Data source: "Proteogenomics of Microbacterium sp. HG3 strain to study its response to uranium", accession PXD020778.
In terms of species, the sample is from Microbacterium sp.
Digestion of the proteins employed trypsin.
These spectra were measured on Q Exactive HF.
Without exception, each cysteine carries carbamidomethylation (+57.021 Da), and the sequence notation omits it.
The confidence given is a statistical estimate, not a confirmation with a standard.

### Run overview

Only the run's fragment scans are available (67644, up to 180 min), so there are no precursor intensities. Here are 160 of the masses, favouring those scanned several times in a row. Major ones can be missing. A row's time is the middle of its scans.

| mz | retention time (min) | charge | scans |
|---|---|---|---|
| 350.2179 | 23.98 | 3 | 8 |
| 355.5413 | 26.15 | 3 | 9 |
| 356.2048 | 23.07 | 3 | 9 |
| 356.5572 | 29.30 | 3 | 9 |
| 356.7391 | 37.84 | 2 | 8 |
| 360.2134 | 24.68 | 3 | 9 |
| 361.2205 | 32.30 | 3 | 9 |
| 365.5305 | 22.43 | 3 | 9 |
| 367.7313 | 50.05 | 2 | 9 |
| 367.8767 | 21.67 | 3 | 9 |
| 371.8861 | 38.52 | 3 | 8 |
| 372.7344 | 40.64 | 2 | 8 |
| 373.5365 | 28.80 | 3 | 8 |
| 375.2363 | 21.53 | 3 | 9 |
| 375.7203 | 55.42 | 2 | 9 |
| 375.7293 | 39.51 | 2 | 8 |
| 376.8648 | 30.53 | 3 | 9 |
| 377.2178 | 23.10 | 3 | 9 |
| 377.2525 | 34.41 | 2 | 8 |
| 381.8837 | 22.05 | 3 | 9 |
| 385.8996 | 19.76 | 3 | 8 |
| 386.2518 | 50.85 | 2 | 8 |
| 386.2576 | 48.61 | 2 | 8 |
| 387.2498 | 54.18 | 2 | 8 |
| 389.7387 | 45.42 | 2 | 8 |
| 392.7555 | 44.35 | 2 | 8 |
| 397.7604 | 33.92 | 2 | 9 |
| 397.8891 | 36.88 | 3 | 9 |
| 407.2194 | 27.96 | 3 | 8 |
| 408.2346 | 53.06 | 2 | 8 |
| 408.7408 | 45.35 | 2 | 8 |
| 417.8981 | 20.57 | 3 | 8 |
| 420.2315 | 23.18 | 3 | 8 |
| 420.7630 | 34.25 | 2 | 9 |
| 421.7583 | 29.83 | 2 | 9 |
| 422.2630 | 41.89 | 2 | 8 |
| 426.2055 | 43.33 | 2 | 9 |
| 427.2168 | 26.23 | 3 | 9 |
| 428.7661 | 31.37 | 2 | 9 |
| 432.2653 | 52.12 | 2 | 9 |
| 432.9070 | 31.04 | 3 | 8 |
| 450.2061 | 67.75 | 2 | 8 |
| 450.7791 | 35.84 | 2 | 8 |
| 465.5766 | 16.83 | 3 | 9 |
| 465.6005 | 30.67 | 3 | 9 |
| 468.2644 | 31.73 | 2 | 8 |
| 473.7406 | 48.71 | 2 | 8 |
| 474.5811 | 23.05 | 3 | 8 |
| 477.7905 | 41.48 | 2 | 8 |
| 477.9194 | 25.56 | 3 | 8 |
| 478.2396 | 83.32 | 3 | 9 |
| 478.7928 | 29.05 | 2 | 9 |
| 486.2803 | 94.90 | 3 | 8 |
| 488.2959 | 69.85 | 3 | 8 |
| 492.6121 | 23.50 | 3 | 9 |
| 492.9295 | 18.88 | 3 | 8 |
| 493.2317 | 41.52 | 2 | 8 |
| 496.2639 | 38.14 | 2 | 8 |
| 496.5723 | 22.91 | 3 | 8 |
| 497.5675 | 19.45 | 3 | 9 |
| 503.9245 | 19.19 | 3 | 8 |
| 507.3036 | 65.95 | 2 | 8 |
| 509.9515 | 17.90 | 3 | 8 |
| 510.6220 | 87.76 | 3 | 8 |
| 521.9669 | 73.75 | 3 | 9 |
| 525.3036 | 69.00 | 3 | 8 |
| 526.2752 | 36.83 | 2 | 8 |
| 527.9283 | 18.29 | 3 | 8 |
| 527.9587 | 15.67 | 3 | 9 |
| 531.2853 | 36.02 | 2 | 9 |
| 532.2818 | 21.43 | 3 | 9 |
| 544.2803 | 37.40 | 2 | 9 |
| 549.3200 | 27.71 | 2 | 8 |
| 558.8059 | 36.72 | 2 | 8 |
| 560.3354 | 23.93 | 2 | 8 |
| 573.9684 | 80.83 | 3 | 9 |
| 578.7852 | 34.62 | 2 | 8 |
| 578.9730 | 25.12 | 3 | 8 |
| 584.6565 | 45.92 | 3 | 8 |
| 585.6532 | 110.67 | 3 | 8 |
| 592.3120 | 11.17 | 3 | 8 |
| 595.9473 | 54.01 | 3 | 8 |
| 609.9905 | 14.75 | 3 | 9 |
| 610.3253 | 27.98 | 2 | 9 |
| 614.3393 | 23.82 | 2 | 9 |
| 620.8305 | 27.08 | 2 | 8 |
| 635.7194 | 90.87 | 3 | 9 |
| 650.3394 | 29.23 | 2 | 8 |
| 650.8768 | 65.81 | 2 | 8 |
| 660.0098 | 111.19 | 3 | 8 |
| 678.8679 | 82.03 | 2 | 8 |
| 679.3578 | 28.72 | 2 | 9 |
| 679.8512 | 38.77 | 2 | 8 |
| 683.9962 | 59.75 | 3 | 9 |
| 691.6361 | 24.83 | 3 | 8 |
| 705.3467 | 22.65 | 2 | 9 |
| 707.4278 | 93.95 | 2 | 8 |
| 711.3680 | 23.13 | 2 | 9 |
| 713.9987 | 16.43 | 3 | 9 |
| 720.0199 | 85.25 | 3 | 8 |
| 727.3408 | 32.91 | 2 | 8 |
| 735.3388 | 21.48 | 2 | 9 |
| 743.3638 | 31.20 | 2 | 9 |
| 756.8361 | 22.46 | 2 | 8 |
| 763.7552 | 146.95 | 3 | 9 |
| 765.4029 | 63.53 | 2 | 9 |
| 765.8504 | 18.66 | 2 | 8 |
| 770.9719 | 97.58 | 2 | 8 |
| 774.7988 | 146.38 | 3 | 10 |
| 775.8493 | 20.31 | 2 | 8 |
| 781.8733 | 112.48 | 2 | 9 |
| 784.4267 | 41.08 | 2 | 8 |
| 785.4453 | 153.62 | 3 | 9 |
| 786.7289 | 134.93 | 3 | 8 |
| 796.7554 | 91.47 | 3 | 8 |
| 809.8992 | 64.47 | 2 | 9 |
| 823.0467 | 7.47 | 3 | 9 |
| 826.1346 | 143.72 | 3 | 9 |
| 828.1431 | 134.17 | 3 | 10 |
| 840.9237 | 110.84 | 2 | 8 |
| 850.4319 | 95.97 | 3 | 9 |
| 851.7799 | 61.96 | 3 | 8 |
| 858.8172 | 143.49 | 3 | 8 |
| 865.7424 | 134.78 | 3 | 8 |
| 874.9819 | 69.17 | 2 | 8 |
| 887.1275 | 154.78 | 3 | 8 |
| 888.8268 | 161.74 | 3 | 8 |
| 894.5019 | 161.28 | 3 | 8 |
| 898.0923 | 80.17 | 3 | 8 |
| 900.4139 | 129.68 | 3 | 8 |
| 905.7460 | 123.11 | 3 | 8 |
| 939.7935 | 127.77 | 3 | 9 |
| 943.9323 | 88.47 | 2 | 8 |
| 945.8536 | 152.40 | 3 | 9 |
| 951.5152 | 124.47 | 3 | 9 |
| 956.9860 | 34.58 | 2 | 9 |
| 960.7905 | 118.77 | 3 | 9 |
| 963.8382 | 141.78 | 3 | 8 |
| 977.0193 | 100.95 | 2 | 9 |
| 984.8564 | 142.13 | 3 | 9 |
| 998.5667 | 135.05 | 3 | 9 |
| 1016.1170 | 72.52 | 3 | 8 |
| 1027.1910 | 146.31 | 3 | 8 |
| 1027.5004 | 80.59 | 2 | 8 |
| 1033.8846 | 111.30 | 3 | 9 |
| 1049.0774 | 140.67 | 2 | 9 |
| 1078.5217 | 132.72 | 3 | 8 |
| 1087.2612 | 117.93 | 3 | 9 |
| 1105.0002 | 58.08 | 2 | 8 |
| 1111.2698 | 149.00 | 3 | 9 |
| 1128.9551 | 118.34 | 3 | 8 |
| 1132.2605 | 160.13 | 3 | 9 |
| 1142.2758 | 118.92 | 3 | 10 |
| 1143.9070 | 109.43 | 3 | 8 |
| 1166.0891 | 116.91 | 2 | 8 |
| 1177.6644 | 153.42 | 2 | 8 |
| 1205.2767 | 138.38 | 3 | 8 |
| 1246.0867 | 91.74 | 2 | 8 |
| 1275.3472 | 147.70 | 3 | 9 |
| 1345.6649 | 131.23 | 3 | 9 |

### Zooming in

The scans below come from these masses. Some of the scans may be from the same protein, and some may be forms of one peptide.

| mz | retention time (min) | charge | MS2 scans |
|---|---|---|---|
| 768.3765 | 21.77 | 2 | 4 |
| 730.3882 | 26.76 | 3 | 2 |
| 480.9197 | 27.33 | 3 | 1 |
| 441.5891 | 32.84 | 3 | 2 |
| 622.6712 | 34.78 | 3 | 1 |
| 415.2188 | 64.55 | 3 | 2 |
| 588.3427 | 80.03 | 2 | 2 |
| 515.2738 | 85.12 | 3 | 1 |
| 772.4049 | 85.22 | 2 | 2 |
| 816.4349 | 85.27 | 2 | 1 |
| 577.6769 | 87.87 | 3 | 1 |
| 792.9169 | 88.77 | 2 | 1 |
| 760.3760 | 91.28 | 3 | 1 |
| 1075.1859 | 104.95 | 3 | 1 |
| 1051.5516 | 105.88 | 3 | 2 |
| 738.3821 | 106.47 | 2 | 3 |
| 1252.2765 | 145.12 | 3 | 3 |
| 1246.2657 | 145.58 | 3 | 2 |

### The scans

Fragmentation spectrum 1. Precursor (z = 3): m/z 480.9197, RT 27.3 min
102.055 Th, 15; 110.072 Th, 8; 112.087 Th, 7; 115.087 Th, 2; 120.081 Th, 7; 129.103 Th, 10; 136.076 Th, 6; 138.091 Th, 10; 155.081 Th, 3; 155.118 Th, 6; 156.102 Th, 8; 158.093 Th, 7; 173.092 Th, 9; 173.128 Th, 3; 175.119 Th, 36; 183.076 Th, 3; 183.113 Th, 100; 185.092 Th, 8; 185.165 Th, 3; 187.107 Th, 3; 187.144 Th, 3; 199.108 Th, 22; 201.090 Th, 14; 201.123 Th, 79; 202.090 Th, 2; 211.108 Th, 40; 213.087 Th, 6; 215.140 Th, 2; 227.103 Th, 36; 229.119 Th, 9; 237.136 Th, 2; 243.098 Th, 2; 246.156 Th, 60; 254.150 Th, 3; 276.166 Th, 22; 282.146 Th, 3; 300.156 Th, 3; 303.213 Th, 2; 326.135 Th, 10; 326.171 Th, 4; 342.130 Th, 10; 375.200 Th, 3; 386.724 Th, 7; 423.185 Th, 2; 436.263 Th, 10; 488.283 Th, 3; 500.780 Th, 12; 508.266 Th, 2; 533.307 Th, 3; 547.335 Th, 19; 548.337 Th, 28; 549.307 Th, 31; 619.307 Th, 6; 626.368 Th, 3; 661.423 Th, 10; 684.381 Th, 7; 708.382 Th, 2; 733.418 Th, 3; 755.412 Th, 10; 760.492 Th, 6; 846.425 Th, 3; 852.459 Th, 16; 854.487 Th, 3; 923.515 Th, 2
Proposed peptide: EVDPEVAGRIEAR
Conf.: firm, 99%
Peak identities: 175.119 is y1 +R; 246.156 is y2 +A; 375.200 is y3 +E; 488.283 is y4 +I; 386.724 is y7^2 +AGR; 436.263 is y8^2 +V; 500.780 is y9^2 +E; 549.307 is y10^2 +P; 229.119 is b2 +EV; 158.093 is y1-NH3; 626.368 is y5-H2O; 684.381 is y6-NH3; 755.412 is y7-NH3; 854.487 is y8-NH3; 211.108 is b2-H2O; 326.135 is b3-H2O; 423.185 is b4-H2O; 102.055 is a1; 201.123 is a2; 185.092 is DP-CO internal; 199.108 is PE-CO internal; 213.087 is DP internal; 227.103 is PE internal; 282.146 is EVA-H2O internal; 300.156 is EVA internal; 326.171 is PEV internal; 342.130 is DPE internal; 112.087 is immonium R-NH3

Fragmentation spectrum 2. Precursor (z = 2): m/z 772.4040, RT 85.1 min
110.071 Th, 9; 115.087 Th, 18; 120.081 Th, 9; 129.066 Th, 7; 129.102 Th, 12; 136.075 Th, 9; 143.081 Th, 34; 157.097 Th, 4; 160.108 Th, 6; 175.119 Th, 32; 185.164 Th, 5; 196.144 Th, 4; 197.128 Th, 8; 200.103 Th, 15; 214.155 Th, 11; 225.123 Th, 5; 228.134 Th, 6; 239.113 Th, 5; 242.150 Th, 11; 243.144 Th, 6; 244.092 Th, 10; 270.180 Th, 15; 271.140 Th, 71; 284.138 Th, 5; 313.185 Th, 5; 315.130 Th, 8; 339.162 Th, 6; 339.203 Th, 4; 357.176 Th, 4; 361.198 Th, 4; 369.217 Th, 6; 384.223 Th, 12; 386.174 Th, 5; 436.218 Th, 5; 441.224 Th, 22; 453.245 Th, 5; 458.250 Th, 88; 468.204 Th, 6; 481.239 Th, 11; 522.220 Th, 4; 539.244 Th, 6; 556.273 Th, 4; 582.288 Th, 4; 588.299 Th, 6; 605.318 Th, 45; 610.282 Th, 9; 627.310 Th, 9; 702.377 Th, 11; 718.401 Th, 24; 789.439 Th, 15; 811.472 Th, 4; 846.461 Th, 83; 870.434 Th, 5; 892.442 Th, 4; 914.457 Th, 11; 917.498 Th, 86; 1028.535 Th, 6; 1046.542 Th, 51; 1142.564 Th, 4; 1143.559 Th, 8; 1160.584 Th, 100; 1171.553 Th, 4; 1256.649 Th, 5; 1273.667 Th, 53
Proposed peptide: AAQLNEAGALFPWR
Conf.: firm, 99%
Peak identities: 175.119 is y1 +R; 361.198 is y2 +W; 458.250 is y3 +P; 605.318 is y4 +F; 718.401 is y5 +L; 789.439 is y6 +A; 846.461 is y7 +G; 917.498 is y8 +A; 1046.542 is y9 +E; 1160.584 is y10 +N; 1273.667 is y11 +L; 143.081 is b2 +AA; 271.140 is b3 +Q; 384.223 is b4 +L; 627.310 is b6 +NE; 441.224 is y3-NH3; 1028.535 is y9-H2O; 1142.564 is y10-H2O; 1143.559 is y10-NH3; 1256.649 is y11-NH3; 481.239 is b5-NH3; 610.282 is b6-NH3; 115.087 is a2; 243.144 is a3; 129.066 is AG internal; 200.103 is AQ internal; 214.155 is QL-CO internal; 228.134 is LN internal; 242.150 is QL internal; 244.092 is NE internal; 284.138 is PW internal; 313.185 is AQL internal; 315.130 is NEA internal; 357.176 is LNE internal; 120.081 is immonium F

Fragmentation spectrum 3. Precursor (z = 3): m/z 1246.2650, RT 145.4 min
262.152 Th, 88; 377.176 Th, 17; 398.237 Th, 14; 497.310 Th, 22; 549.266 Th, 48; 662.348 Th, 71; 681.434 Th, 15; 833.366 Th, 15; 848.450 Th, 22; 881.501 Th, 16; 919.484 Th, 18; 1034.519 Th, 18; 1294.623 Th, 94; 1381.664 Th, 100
Proposed peptide: ALVAAALAEAEGMITDLDVDGDDVSPYDASVLTADSR
Conf.: good, 90%
Peak identities: 262.152 is y2 +SR; 377.176 is y3 +D; 549.266 is y5 +TA; 662.348 is y6 +L; 848.450 is y8 +SV; 919.484 is y9 +A; 1034.519 is y10 +D; 1294.623 is y12 +PY; 1381.664 is y13 +S; 497.310 is b6; 681.434 is b8 +LA; 881.501 is b10 +EA

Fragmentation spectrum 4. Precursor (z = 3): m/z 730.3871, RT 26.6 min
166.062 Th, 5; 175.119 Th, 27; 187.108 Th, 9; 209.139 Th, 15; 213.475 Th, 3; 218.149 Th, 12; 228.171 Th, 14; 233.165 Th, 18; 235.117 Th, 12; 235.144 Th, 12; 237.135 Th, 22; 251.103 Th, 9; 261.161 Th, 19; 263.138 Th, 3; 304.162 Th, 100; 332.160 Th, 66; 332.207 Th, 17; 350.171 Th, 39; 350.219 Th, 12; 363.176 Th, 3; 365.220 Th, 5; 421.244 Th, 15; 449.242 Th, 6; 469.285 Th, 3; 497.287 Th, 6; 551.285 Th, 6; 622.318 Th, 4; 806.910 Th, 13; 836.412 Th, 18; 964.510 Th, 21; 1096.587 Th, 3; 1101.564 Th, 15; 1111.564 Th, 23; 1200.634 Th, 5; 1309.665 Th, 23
Proposed peptide: VSYVKPHGALYNTIARDER
Conf.: good, 90%
From: 5-oxoprolinase subunit A (pxpA, A0AAD3ZY45, Microbacterium maritypicum)
Peak identities: 175.119 is y1 +R; 304.162 is y2 +E; 806.910 is y14^2; 187.108 is b2 +VS; 350.171 is b3 +Y; 449.242 is b4 +V; 332.160 is b3-H2O; 421.244 is a4; 228.171 is VK internal; 235.117 is PH internal; 235.144 is YV-CO internal; 251.103 is SY internal; 263.138 is YV internal; 363.176 is PHGA internal
Likely co-fragmented peptide: FIVHKDVAGEFAK/2 at m/z 730.90, with 218.149 is y2; 261.161 is b2; 365.220 is y3; 497.287 is b4; 551.285 is y5; 622.318 is y6; 836.412 is y8; 964.510 is y9; 1101.564 is y10; 1200.634 is y11

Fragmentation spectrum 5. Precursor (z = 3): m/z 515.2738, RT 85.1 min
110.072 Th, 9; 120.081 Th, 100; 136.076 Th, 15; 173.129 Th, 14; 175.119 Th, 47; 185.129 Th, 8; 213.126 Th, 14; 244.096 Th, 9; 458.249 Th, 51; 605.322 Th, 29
The same neutral mass as scan 2, in a different charge state and at about the same time. Shared peaks include scan 2's y1, y3 and y4.
Proposed peptide: AAQLNEAGALFPWR
Conf.: tentative, 60%
Peak identities: 175.119 is y1 +R; 458.249 is y3 +PW; 605.322 is y4 +F; 185.129 is AL internal; 120.081 is immonium F

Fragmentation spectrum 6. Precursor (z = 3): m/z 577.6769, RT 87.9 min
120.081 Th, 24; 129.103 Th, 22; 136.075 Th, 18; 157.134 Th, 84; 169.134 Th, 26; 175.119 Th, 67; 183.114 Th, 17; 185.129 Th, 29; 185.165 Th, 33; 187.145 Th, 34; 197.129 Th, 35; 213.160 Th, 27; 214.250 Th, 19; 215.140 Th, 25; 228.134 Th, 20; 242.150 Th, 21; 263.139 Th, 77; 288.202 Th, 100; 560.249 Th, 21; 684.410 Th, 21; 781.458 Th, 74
Proposed peptide: ALGAVPVLQTPPAIDIR
Conf.: good, 90%
Peak identities: 175.119 is y1 +R; 288.202 is y2 +I; 684.410 is y6; 781.458 is y7 +P; 185.129 is b2 +AL; 242.150 is b3 +G; 157.134 is a2; 169.134 is VP-CO internal; 185.165 is VL-CO internal; 197.129 is VP internal; 213.160 is VL internal; 228.134 is GAV internal

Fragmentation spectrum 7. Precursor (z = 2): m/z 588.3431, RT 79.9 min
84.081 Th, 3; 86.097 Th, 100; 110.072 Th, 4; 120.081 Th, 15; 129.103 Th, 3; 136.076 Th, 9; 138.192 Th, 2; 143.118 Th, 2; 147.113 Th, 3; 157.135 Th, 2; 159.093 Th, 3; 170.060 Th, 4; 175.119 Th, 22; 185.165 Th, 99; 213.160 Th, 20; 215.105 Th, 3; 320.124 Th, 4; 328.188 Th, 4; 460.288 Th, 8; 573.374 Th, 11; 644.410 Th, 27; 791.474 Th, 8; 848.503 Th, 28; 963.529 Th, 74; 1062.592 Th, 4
Proposed peptide: LVDGFALTALR
Conf.: firm, 99%
Peak identities: 175.119 is y1 +R; 460.288 is y4 +TAL; 573.374 is y5 +L; 644.410 is y6 +A; 791.474 is y7 +F; 848.503 is y8 +G; 963.529 is y9 +D; 1062.592 is y10 +V; 213.160 is b2 +LV; 328.188 is b3 +D; 185.165 is a2; 215.105 is VD internal; 320.124 is DGF internal; 86.097 is immonium L/I; 120.081 is immonium F

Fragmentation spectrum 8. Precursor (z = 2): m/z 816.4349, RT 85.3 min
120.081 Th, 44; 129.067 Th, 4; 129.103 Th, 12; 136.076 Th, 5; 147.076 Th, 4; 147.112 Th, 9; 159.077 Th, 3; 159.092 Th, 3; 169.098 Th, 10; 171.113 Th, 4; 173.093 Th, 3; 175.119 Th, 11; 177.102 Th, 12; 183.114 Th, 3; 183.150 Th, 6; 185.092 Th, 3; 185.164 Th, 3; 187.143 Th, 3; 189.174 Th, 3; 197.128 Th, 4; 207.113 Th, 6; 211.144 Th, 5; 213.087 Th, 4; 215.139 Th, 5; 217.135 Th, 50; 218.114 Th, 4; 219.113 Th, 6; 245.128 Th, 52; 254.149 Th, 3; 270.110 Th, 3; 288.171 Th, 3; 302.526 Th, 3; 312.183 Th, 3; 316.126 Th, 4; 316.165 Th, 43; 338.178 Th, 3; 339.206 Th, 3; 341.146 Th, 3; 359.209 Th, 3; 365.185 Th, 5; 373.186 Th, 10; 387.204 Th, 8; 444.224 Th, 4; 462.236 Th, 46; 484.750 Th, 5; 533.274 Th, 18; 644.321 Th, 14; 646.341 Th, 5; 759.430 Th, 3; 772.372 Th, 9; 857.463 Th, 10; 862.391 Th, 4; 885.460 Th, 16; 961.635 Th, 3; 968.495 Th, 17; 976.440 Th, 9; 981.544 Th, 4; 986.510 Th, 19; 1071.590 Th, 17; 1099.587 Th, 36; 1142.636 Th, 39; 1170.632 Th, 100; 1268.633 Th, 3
Proposed peptide: RMLQDAGITIAPFAGA
Conf.: firm, 99%
From: 5-oxoprolinase subunit A (pxpA, A0AAD3ZY45, Microbacterium maritypicum)
Peak identities: 147.076 is y2 +GA; 218.114 is y3 +A; 365.185 is y4 +F; 462.236 is y5 +P; 533.274 is y6 +A; 644.321 is b5; 772.372 is b7 +AG; 885.460 is b8 +I; 986.510 is b9 +T; 1099.587 is b10 +I; 1170.632 is b11 +A; 129.067 is y2-H2O; 968.495 is b9-H2O; 484.750 is b9-H2O^2; 857.463 is a8; 1142.636 is a11; 169.098 is AP internal; 171.113 is GI internal; 187.143 is IT-CO internal; 197.128 is IT-H2O internal; 215.139 is IT internal; 217.135 is PF-CO internal; 219.113 is FA internal; 245.128 is PF internal; 316.165 is APF internal; 373.186 is PFAG internal; 387.204 is APFA internal; 120.081 is immonium F

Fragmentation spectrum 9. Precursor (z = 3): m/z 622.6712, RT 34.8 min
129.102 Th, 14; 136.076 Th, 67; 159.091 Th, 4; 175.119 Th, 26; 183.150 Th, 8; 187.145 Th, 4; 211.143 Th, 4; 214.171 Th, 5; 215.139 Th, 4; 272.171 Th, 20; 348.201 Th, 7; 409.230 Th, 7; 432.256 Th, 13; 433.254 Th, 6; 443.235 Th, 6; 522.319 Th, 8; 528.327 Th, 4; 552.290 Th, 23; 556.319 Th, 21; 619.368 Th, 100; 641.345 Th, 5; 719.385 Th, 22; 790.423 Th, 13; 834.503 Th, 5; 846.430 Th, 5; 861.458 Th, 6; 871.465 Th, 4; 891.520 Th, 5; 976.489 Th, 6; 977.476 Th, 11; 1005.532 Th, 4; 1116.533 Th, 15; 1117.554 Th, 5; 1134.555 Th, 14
Proposed peptide: RGQTLYAADGTIPLHPR
Conf.: firm, 99%
Peak identities: 175.119 is y1 +R; 272.171 is y2 +P; 409.230 is y3 +H; 522.319 is y4 +L; 619.368 is y5 +P; 1005.532 is y9; 443.235 is b4; 556.319 is b5 +L; 719.385 is b6 +Y; 790.423 is b7 +A; 861.458 is b8 +A; 976.489 is b9 +D; 1134.555 is b11 +GT; 1116.533 is b11-H2O; 528.327 is a5; 183.150 is IP-CO internal; 187.145 is TL-CO internal; 211.143 is IP internal; 215.139 is TL internal; 348.201 is PLH internal; 136.076 is immonium Y

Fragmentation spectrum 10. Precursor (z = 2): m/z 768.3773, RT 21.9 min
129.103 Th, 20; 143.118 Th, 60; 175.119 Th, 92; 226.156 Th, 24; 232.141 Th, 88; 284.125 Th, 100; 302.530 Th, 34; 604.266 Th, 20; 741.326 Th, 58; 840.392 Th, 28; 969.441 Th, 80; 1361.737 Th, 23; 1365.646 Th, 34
Proposed peptide: AVPGEIEVHEQDGR
Conf.: firm, 99%
Peak identities: 175.119 is y1 +R; 232.141 is y2 +G; 604.266 is y5 +EQD; 741.326 is y6 +H; 840.392 is y7 +V; 969.441 is y8 +E; 1365.646 is y12; 143.118 is a2; 284.125 is PGE internal

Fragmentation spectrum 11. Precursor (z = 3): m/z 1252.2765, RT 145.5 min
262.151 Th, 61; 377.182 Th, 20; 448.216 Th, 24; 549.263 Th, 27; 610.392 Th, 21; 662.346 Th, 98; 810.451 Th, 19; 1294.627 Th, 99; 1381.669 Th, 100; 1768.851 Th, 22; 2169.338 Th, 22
Proposed peptide: ALVAAALAEAEGM(ox)ITDLDVDGDDVSPYDASVLTADSR with an M+2 precursor
Conf.: tentative, 60%
Peak identities: 262.151 is y2 +SR; 377.182 is y3 +D; 448.216 is y4 +A; 549.263 is y5 +T; 662.346 is y6 +L; 1294.627 is y12; 1381.669 is y13 +S; 610.392 is b7

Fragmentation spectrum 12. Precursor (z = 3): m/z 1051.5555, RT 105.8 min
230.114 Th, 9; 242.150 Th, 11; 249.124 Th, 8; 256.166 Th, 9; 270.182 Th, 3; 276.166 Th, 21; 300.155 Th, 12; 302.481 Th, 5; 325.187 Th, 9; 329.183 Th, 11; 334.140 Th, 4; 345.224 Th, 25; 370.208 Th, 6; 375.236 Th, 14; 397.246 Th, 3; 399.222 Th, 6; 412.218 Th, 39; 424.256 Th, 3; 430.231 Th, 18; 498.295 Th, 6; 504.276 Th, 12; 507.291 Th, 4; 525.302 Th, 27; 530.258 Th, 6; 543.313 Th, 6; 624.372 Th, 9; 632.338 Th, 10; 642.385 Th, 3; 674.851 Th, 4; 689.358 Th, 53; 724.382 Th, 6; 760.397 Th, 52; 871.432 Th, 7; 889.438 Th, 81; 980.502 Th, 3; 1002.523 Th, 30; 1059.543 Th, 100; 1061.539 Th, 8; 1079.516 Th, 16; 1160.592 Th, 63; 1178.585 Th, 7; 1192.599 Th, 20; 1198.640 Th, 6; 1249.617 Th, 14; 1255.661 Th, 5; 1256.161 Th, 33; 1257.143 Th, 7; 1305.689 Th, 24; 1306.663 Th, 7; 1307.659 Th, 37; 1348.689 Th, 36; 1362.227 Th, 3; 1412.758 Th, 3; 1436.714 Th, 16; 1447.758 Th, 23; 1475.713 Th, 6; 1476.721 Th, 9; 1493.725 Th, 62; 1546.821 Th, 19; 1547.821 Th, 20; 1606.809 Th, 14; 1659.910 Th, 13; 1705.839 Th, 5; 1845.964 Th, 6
Proposed peptide: GLAQSLNEHEIGVVVLGEFTGIEAGQEVTR
Conf.: good, 90%
Peak identities: 276.166 is y2 +TR; 375.236 is y3 +V; 504.276 is y4 +E; 632.338 is y5 +Q; 689.358 is y6 +G; 760.397 is y7 +A; 889.438 is y8 +E; 1002.523 is y9 +I; 1059.543 is y10 +G; 1160.592 is y11 +T; 1307.659 is y12 +F; 1436.714 is y13 +E; 1493.725 is y14 +G; 1606.809 is y15 +L; 242.150 is b3 +GLA; 370.208 is b4 +Q; 1079.516 is b10; 1192.599 is b11 +I; 1249.617 is b12 +G; 1348.689 is b13 +V; 674.851 is b13^2; 1447.758 is b14 +V; 724.382 is b14^2; 1546.821 is b15 +V; 1659.910 is b16 +L; 1845.964 is b18 +GE; 871.432 is y8-H2O; 1475.713 is y14-H2O; 249.124 is FT internal; 256.166 is GVV internal; 270.182 is IGV internal; 300.155 is EIG internal; 329.183 is QSL internal; 334.140 is GEF internal; 399.222 is EIGV internal; 1476.721 is y14-H2O iso1; 1547.821 is b15 iso1

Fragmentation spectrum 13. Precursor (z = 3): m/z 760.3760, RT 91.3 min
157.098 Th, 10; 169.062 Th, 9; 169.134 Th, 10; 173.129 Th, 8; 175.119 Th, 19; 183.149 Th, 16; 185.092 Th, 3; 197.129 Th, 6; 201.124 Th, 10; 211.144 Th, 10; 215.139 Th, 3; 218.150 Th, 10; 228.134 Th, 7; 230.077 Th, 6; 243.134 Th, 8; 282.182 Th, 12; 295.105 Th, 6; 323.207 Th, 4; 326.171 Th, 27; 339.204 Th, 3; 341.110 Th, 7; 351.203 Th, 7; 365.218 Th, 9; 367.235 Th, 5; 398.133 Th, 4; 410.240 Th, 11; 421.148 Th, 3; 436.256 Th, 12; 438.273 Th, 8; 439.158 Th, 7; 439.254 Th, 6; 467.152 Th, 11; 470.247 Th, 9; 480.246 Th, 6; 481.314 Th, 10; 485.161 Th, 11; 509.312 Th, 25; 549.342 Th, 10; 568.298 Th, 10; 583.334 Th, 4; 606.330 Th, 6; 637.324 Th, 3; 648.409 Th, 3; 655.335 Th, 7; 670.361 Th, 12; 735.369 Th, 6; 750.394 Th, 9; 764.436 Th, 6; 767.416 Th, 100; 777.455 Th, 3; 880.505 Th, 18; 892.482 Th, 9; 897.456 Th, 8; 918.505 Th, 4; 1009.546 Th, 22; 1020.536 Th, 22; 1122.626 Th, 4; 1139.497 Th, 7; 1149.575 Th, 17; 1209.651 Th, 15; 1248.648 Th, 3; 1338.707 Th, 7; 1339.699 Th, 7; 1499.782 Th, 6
Proposed peptide: EGGDGSPLDLESLELPSLSAHR
Conf.: good, 90%
Peak identities: 175.119 is y1 +R; 470.247 is y4 +SAH; 583.334 is y5 +L; 670.361 is y6 +S; 767.416 is y7 +P; 880.505 is y8 +L; 1009.546 is y9 +E; 1122.626 is y10 +L; 1209.651 is y11 +S; 1338.707 is y12 +E; 750.394 is y7-NH3; 169.062 is b2-H2O; 341.110 is b4-H2O; 398.133 is b5-H2O; 485.161 is b6-H2O; 1139.497 is b12-H2O; 230.077 is GGD internal; 326.171 is PLD internal; 439.254 is PLDL internal; 568.298 is PLDLE internal; 655.335 is PLDLES internal; 1339.699 is y12 iso1

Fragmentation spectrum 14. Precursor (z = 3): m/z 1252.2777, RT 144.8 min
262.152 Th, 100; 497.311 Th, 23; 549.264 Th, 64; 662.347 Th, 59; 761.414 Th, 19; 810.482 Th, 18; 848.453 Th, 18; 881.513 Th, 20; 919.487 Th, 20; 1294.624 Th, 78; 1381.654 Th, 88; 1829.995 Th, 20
Proposed peptide: ALVAAALAEAEGM(ox)ITDLDVDGDDVSPYDASVLTADSR with an M+2 precursor
Conf.: good, 90%
Peak identities: 262.152 is y2 +SR; 549.264 is y5 +TAD; 662.347 is y6 +L; 761.414 is y7 +V; 848.453 is y8 +S; 919.487 is y9 +A; 1294.624 is y12 +PYD; 1381.654 is y13 +S; 497.311 is b6; 810.482 is b9 +LAE; 881.513 is b10 +A

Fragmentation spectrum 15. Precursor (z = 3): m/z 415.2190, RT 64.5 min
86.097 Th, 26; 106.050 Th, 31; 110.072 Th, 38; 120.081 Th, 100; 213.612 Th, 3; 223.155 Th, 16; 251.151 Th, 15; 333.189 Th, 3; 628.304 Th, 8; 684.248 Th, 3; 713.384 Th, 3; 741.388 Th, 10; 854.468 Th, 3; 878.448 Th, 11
Proposed peptide: HLGDRLGELFS
Conf.: good, 90%
From: UDP-N-acetylmuramoyl-tripeptide--D-alanyl-D-alanine ligase (murF, A0A4Y4B7I4, Microbacterium maritypicum)
Peak identities: 106.050 is y1 +S; 251.151 is b2 +HL; 878.448 is b8; 223.155 is a2; 86.097 is immonium L/I; 110.072 is immonium H; 120.081 is immonium F

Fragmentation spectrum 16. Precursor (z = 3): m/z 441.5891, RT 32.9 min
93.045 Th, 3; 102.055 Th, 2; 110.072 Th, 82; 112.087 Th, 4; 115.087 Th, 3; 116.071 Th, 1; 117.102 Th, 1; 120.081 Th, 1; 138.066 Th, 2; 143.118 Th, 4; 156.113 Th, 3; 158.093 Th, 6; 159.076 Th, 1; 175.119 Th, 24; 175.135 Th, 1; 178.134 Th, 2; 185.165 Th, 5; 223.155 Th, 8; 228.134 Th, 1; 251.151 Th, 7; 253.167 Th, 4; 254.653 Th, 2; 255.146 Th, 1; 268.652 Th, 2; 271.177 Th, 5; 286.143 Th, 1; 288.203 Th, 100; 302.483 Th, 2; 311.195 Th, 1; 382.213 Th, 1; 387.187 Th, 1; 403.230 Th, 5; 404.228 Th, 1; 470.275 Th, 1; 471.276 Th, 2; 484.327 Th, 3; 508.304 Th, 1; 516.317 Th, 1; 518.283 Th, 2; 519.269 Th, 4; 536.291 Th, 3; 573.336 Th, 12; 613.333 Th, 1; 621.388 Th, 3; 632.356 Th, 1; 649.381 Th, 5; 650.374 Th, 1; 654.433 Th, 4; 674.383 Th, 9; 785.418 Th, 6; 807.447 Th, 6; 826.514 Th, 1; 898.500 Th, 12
Proposed peptide: HLREITGLDLR
Conf.: firm, 99%
Peak identities: 175.119 is y1 +R; 288.203 is y2 +L; 403.230 is y3 +D; 516.317 is y4 +L; 573.336 is y5 +G; 674.383 is y6 +T; 251.151 is b2 +HL; 536.291 is b4 +RE; 268.652 is b4^2; 649.381 is b5 +I; 807.447 is b7 +TG; 404.228 is b7^2; 518.283 is b9^2 +LD; 158.093 is y1-NH3; 271.177 is y2-NH3; 898.500 is y8-H2O; 519.269 is b4-NH3; 632.356 is b5-NH3; 223.155 is a2; 159.076 is TG internal; 387.187 is TGLD internal; 102.055 is immonium E; 110.072 is immonium H; 112.087 is immonium R-NH3

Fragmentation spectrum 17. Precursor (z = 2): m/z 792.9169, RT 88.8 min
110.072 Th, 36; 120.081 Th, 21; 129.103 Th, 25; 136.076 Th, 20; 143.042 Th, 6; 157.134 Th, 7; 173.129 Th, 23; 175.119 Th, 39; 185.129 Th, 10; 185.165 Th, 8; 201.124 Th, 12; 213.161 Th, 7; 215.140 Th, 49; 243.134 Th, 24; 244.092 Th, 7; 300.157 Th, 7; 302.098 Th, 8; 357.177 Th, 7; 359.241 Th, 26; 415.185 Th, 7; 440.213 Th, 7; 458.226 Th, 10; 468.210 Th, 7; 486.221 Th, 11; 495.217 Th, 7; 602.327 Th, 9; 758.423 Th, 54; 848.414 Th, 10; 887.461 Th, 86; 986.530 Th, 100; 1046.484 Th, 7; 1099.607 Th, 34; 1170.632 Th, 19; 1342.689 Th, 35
Proposed peptide: LEGDALVEGVQDALR
Conf.: firm, 99%
Peak identities: 175.119 is y1 +R; 359.241 is y3 +AL; 602.327 is y5 +QD; 758.423 is y7 +GV; 887.461 is y8 +E; 986.530 is y9 +V; 1099.607 is y10 +L; 1342.689 is y13 +GDA; 243.134 is b2 +LE; 300.157 is b3 +G; 415.185 is b4 +D; 486.221 is b5 +A; 468.210 is b5-H2O; 215.140 is a2; 458.226 is a5; 157.134 is AL-CO internal; 185.129 is AL internal; 185.165 is LV-CO internal; 213.161 is LV internal; 244.092 is QD internal; 302.098 is EGD internal; 357.177 is GDAL internal

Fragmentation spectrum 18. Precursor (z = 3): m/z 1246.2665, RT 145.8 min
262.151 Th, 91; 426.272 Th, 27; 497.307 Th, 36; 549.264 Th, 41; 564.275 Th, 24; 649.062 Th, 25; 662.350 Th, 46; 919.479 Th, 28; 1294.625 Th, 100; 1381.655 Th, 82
The same precursor as scan 3 and at about the same time. The peaks in common include scan 3's b6, y2, y5, y6, y9, y12 and y13.
Proposed peptide: ALVAAALAEAEGMITDLDVDGDDVSPYDASVLTADSR
Conf.: tentative, 60%
Peak identities: 262.151 is y2 +SR; 549.264 is y5 +TAD; 662.350 is y6 +L; 919.479 is y9 +ASV; 1294.625 is y12 +PYD; 1381.655 is y13 +S; 426.272 is b5; 497.307 is b6 +A

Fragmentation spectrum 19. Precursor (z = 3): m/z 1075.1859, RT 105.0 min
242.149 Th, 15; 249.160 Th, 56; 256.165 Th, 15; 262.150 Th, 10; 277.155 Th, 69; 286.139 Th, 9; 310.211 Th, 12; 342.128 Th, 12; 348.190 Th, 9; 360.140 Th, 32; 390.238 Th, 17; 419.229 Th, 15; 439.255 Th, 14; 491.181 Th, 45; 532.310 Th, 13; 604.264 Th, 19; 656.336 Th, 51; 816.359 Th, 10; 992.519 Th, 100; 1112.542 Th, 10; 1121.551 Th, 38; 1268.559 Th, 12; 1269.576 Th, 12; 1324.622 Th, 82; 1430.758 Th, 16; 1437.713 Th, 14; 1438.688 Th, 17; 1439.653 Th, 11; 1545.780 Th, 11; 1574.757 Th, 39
Proposed peptide: LYLAAVGEGSWDSEAVHLPDQDAAFEYLR with an M+1 precursor
Conf.: good, 90%
From: UDP-N-acetylmuramoyl-tripeptide--D-alanyl-D-alanine ligase (murF, A0A4Y4B7I4, Microbacterium maritypicum)
Peak identities: 1112.542 is y9; 1324.622 is y11 +PD; 1437.713 is y12 +L; 1574.757 is y13 +H; 277.155 is b2 +LY; 390.238 is b3 +L; 532.310 is b5 +AA; 249.160 is a2; 242.149 is AAV internal; 256.165 is LAA internal; 286.139 is VGE internal; 348.190 is YLA internal; 419.229 is YLAA internal

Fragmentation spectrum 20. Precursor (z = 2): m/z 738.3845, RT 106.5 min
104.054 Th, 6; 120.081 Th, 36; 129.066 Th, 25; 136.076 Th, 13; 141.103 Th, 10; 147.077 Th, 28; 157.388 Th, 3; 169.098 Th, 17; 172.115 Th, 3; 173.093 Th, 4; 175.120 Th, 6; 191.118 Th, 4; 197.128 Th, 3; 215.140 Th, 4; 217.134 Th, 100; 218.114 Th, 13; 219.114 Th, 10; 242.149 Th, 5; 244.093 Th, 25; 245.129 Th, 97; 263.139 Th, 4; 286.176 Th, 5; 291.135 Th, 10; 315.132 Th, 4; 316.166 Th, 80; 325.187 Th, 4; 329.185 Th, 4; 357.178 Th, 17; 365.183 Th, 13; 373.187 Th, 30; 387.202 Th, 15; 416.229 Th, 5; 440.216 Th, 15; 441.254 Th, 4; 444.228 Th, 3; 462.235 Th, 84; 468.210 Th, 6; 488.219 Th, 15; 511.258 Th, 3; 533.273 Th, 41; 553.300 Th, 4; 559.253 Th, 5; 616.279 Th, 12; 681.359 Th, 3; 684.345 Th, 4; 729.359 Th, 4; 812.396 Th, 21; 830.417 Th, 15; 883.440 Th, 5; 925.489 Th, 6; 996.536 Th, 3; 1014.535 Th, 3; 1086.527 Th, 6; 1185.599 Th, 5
Against scan 8, the neutral mass is about 156.10 Da lighter. The peaks in common include that scan's y2, y3, y4, y5 and y6. Moved by the same mass: that scan's b5 to 488.219 (b4 here), b7 to 616.279 (b6 here), b8 to 729.359 (b7 here), b9 to 830.417 (b8 here), b11 to 1014.535 (b10 here).
Proposed peptide: MLQDAGITIAPFAGA
Conf.: firm, 99%
From: 5-oxoprolinase subunit A (pxpA, A0AAD3ZY45, Microbacterium maritypicum)
Peak identities: 147.077 is y2 +GA; 218.114 is y3 +A; 365.183 is y4 +F; 462.235 is y5 +P; 533.273 is y6 +A; 245.129 is b2 +ML; 373.187 is b3 +Q; 488.219 is b4 +D; 559.253 is b5 +A; 616.279 is b6 +G; 729.359 is b7 +I; 830.417 is b8 +T; 1014.535 is b10 +IA; 129.066 is y2-H2O; 812.396 is b8-H2O; 925.489 is b9-H2O; 996.536 is b10-H2O; 217.134 is a2; 141.103 is AP-CO internal; 169.098 is AP internal; 191.118 is FA-CO internal; 197.128 is IT-H2O internal; 215.140 is IT internal; 219.114 is FA internal; 242.149 is LQ internal; 244.093 is QD internal; 286.176 is TIA internal; 315.132 is QDA internal; 316.166 is APF internal; 357.178 is LQD internal; 387.202 is APFA internal; 104.054 is immonium M; 120.081 is immonium F

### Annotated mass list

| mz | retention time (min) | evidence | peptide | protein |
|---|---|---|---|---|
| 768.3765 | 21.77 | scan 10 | AVPGEIEVHEQDGR | - |
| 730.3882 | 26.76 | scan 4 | VSYVKPHGALYNTIARDER | pxpA |
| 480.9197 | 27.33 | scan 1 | EVDPEVAGRIEAR | - |
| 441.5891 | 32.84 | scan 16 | HLREITGLDLR | - |
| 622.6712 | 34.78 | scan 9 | RGQTLYAADGTIPLHPR | - |
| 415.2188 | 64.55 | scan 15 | HLGDRLGELFS | murF |
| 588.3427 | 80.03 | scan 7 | LVDGFALTALR | - |
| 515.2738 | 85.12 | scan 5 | AAQLNEAGALFPWR (uncertain) | - |
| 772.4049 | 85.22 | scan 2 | AAQLNEAGALFPWR | - |
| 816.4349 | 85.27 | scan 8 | RMLQDAGITIAPFAGA | pxpA |
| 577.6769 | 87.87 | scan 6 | ALGAVPVLQTPPAIDIR | - |
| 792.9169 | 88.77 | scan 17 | LEGDALVEGVQDALR | - |
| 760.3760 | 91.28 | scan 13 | EGGDGSPLDLESLELPSLSAHR | - |
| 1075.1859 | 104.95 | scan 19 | LYLAAVGEGSWDSEAVHLPDQDAAFEYLR with an M+1 precursor | murF |
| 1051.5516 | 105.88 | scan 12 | GLAQSLNEHEIGVVVLGEFTGIEAGQEVTR | - |
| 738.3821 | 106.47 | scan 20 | MLQDAGITIAPFAGA | pxpA |
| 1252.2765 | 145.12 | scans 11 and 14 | ALVAAALAEAEGM(ox)ITDLDVDGDDVSPYDASVLTADSR with an M+2 precursor | - |
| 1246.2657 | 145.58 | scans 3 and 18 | ALVAAALAEAEGMITDLDVDGDDVSPYDASVLTADSR | - |

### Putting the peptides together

- Scans 4, 8 and 20: 3 peptides of 5-oxoprolinase subunit A (pxpA, A0AAD3ZY45, Microbacterium maritypicum). These scans cover residues 106-124 and 239-254 of its 255 residues.
- Scans 15 and 19: 2 peptides of UDP-N-acetylmuramoyl-tripeptide--D-alanyl-D-alanine ligase (murF, A0A4Y4B7I4, Microbacterium maritypicum). These scans cover residues 411-439 and 460-470 of its 470 residues.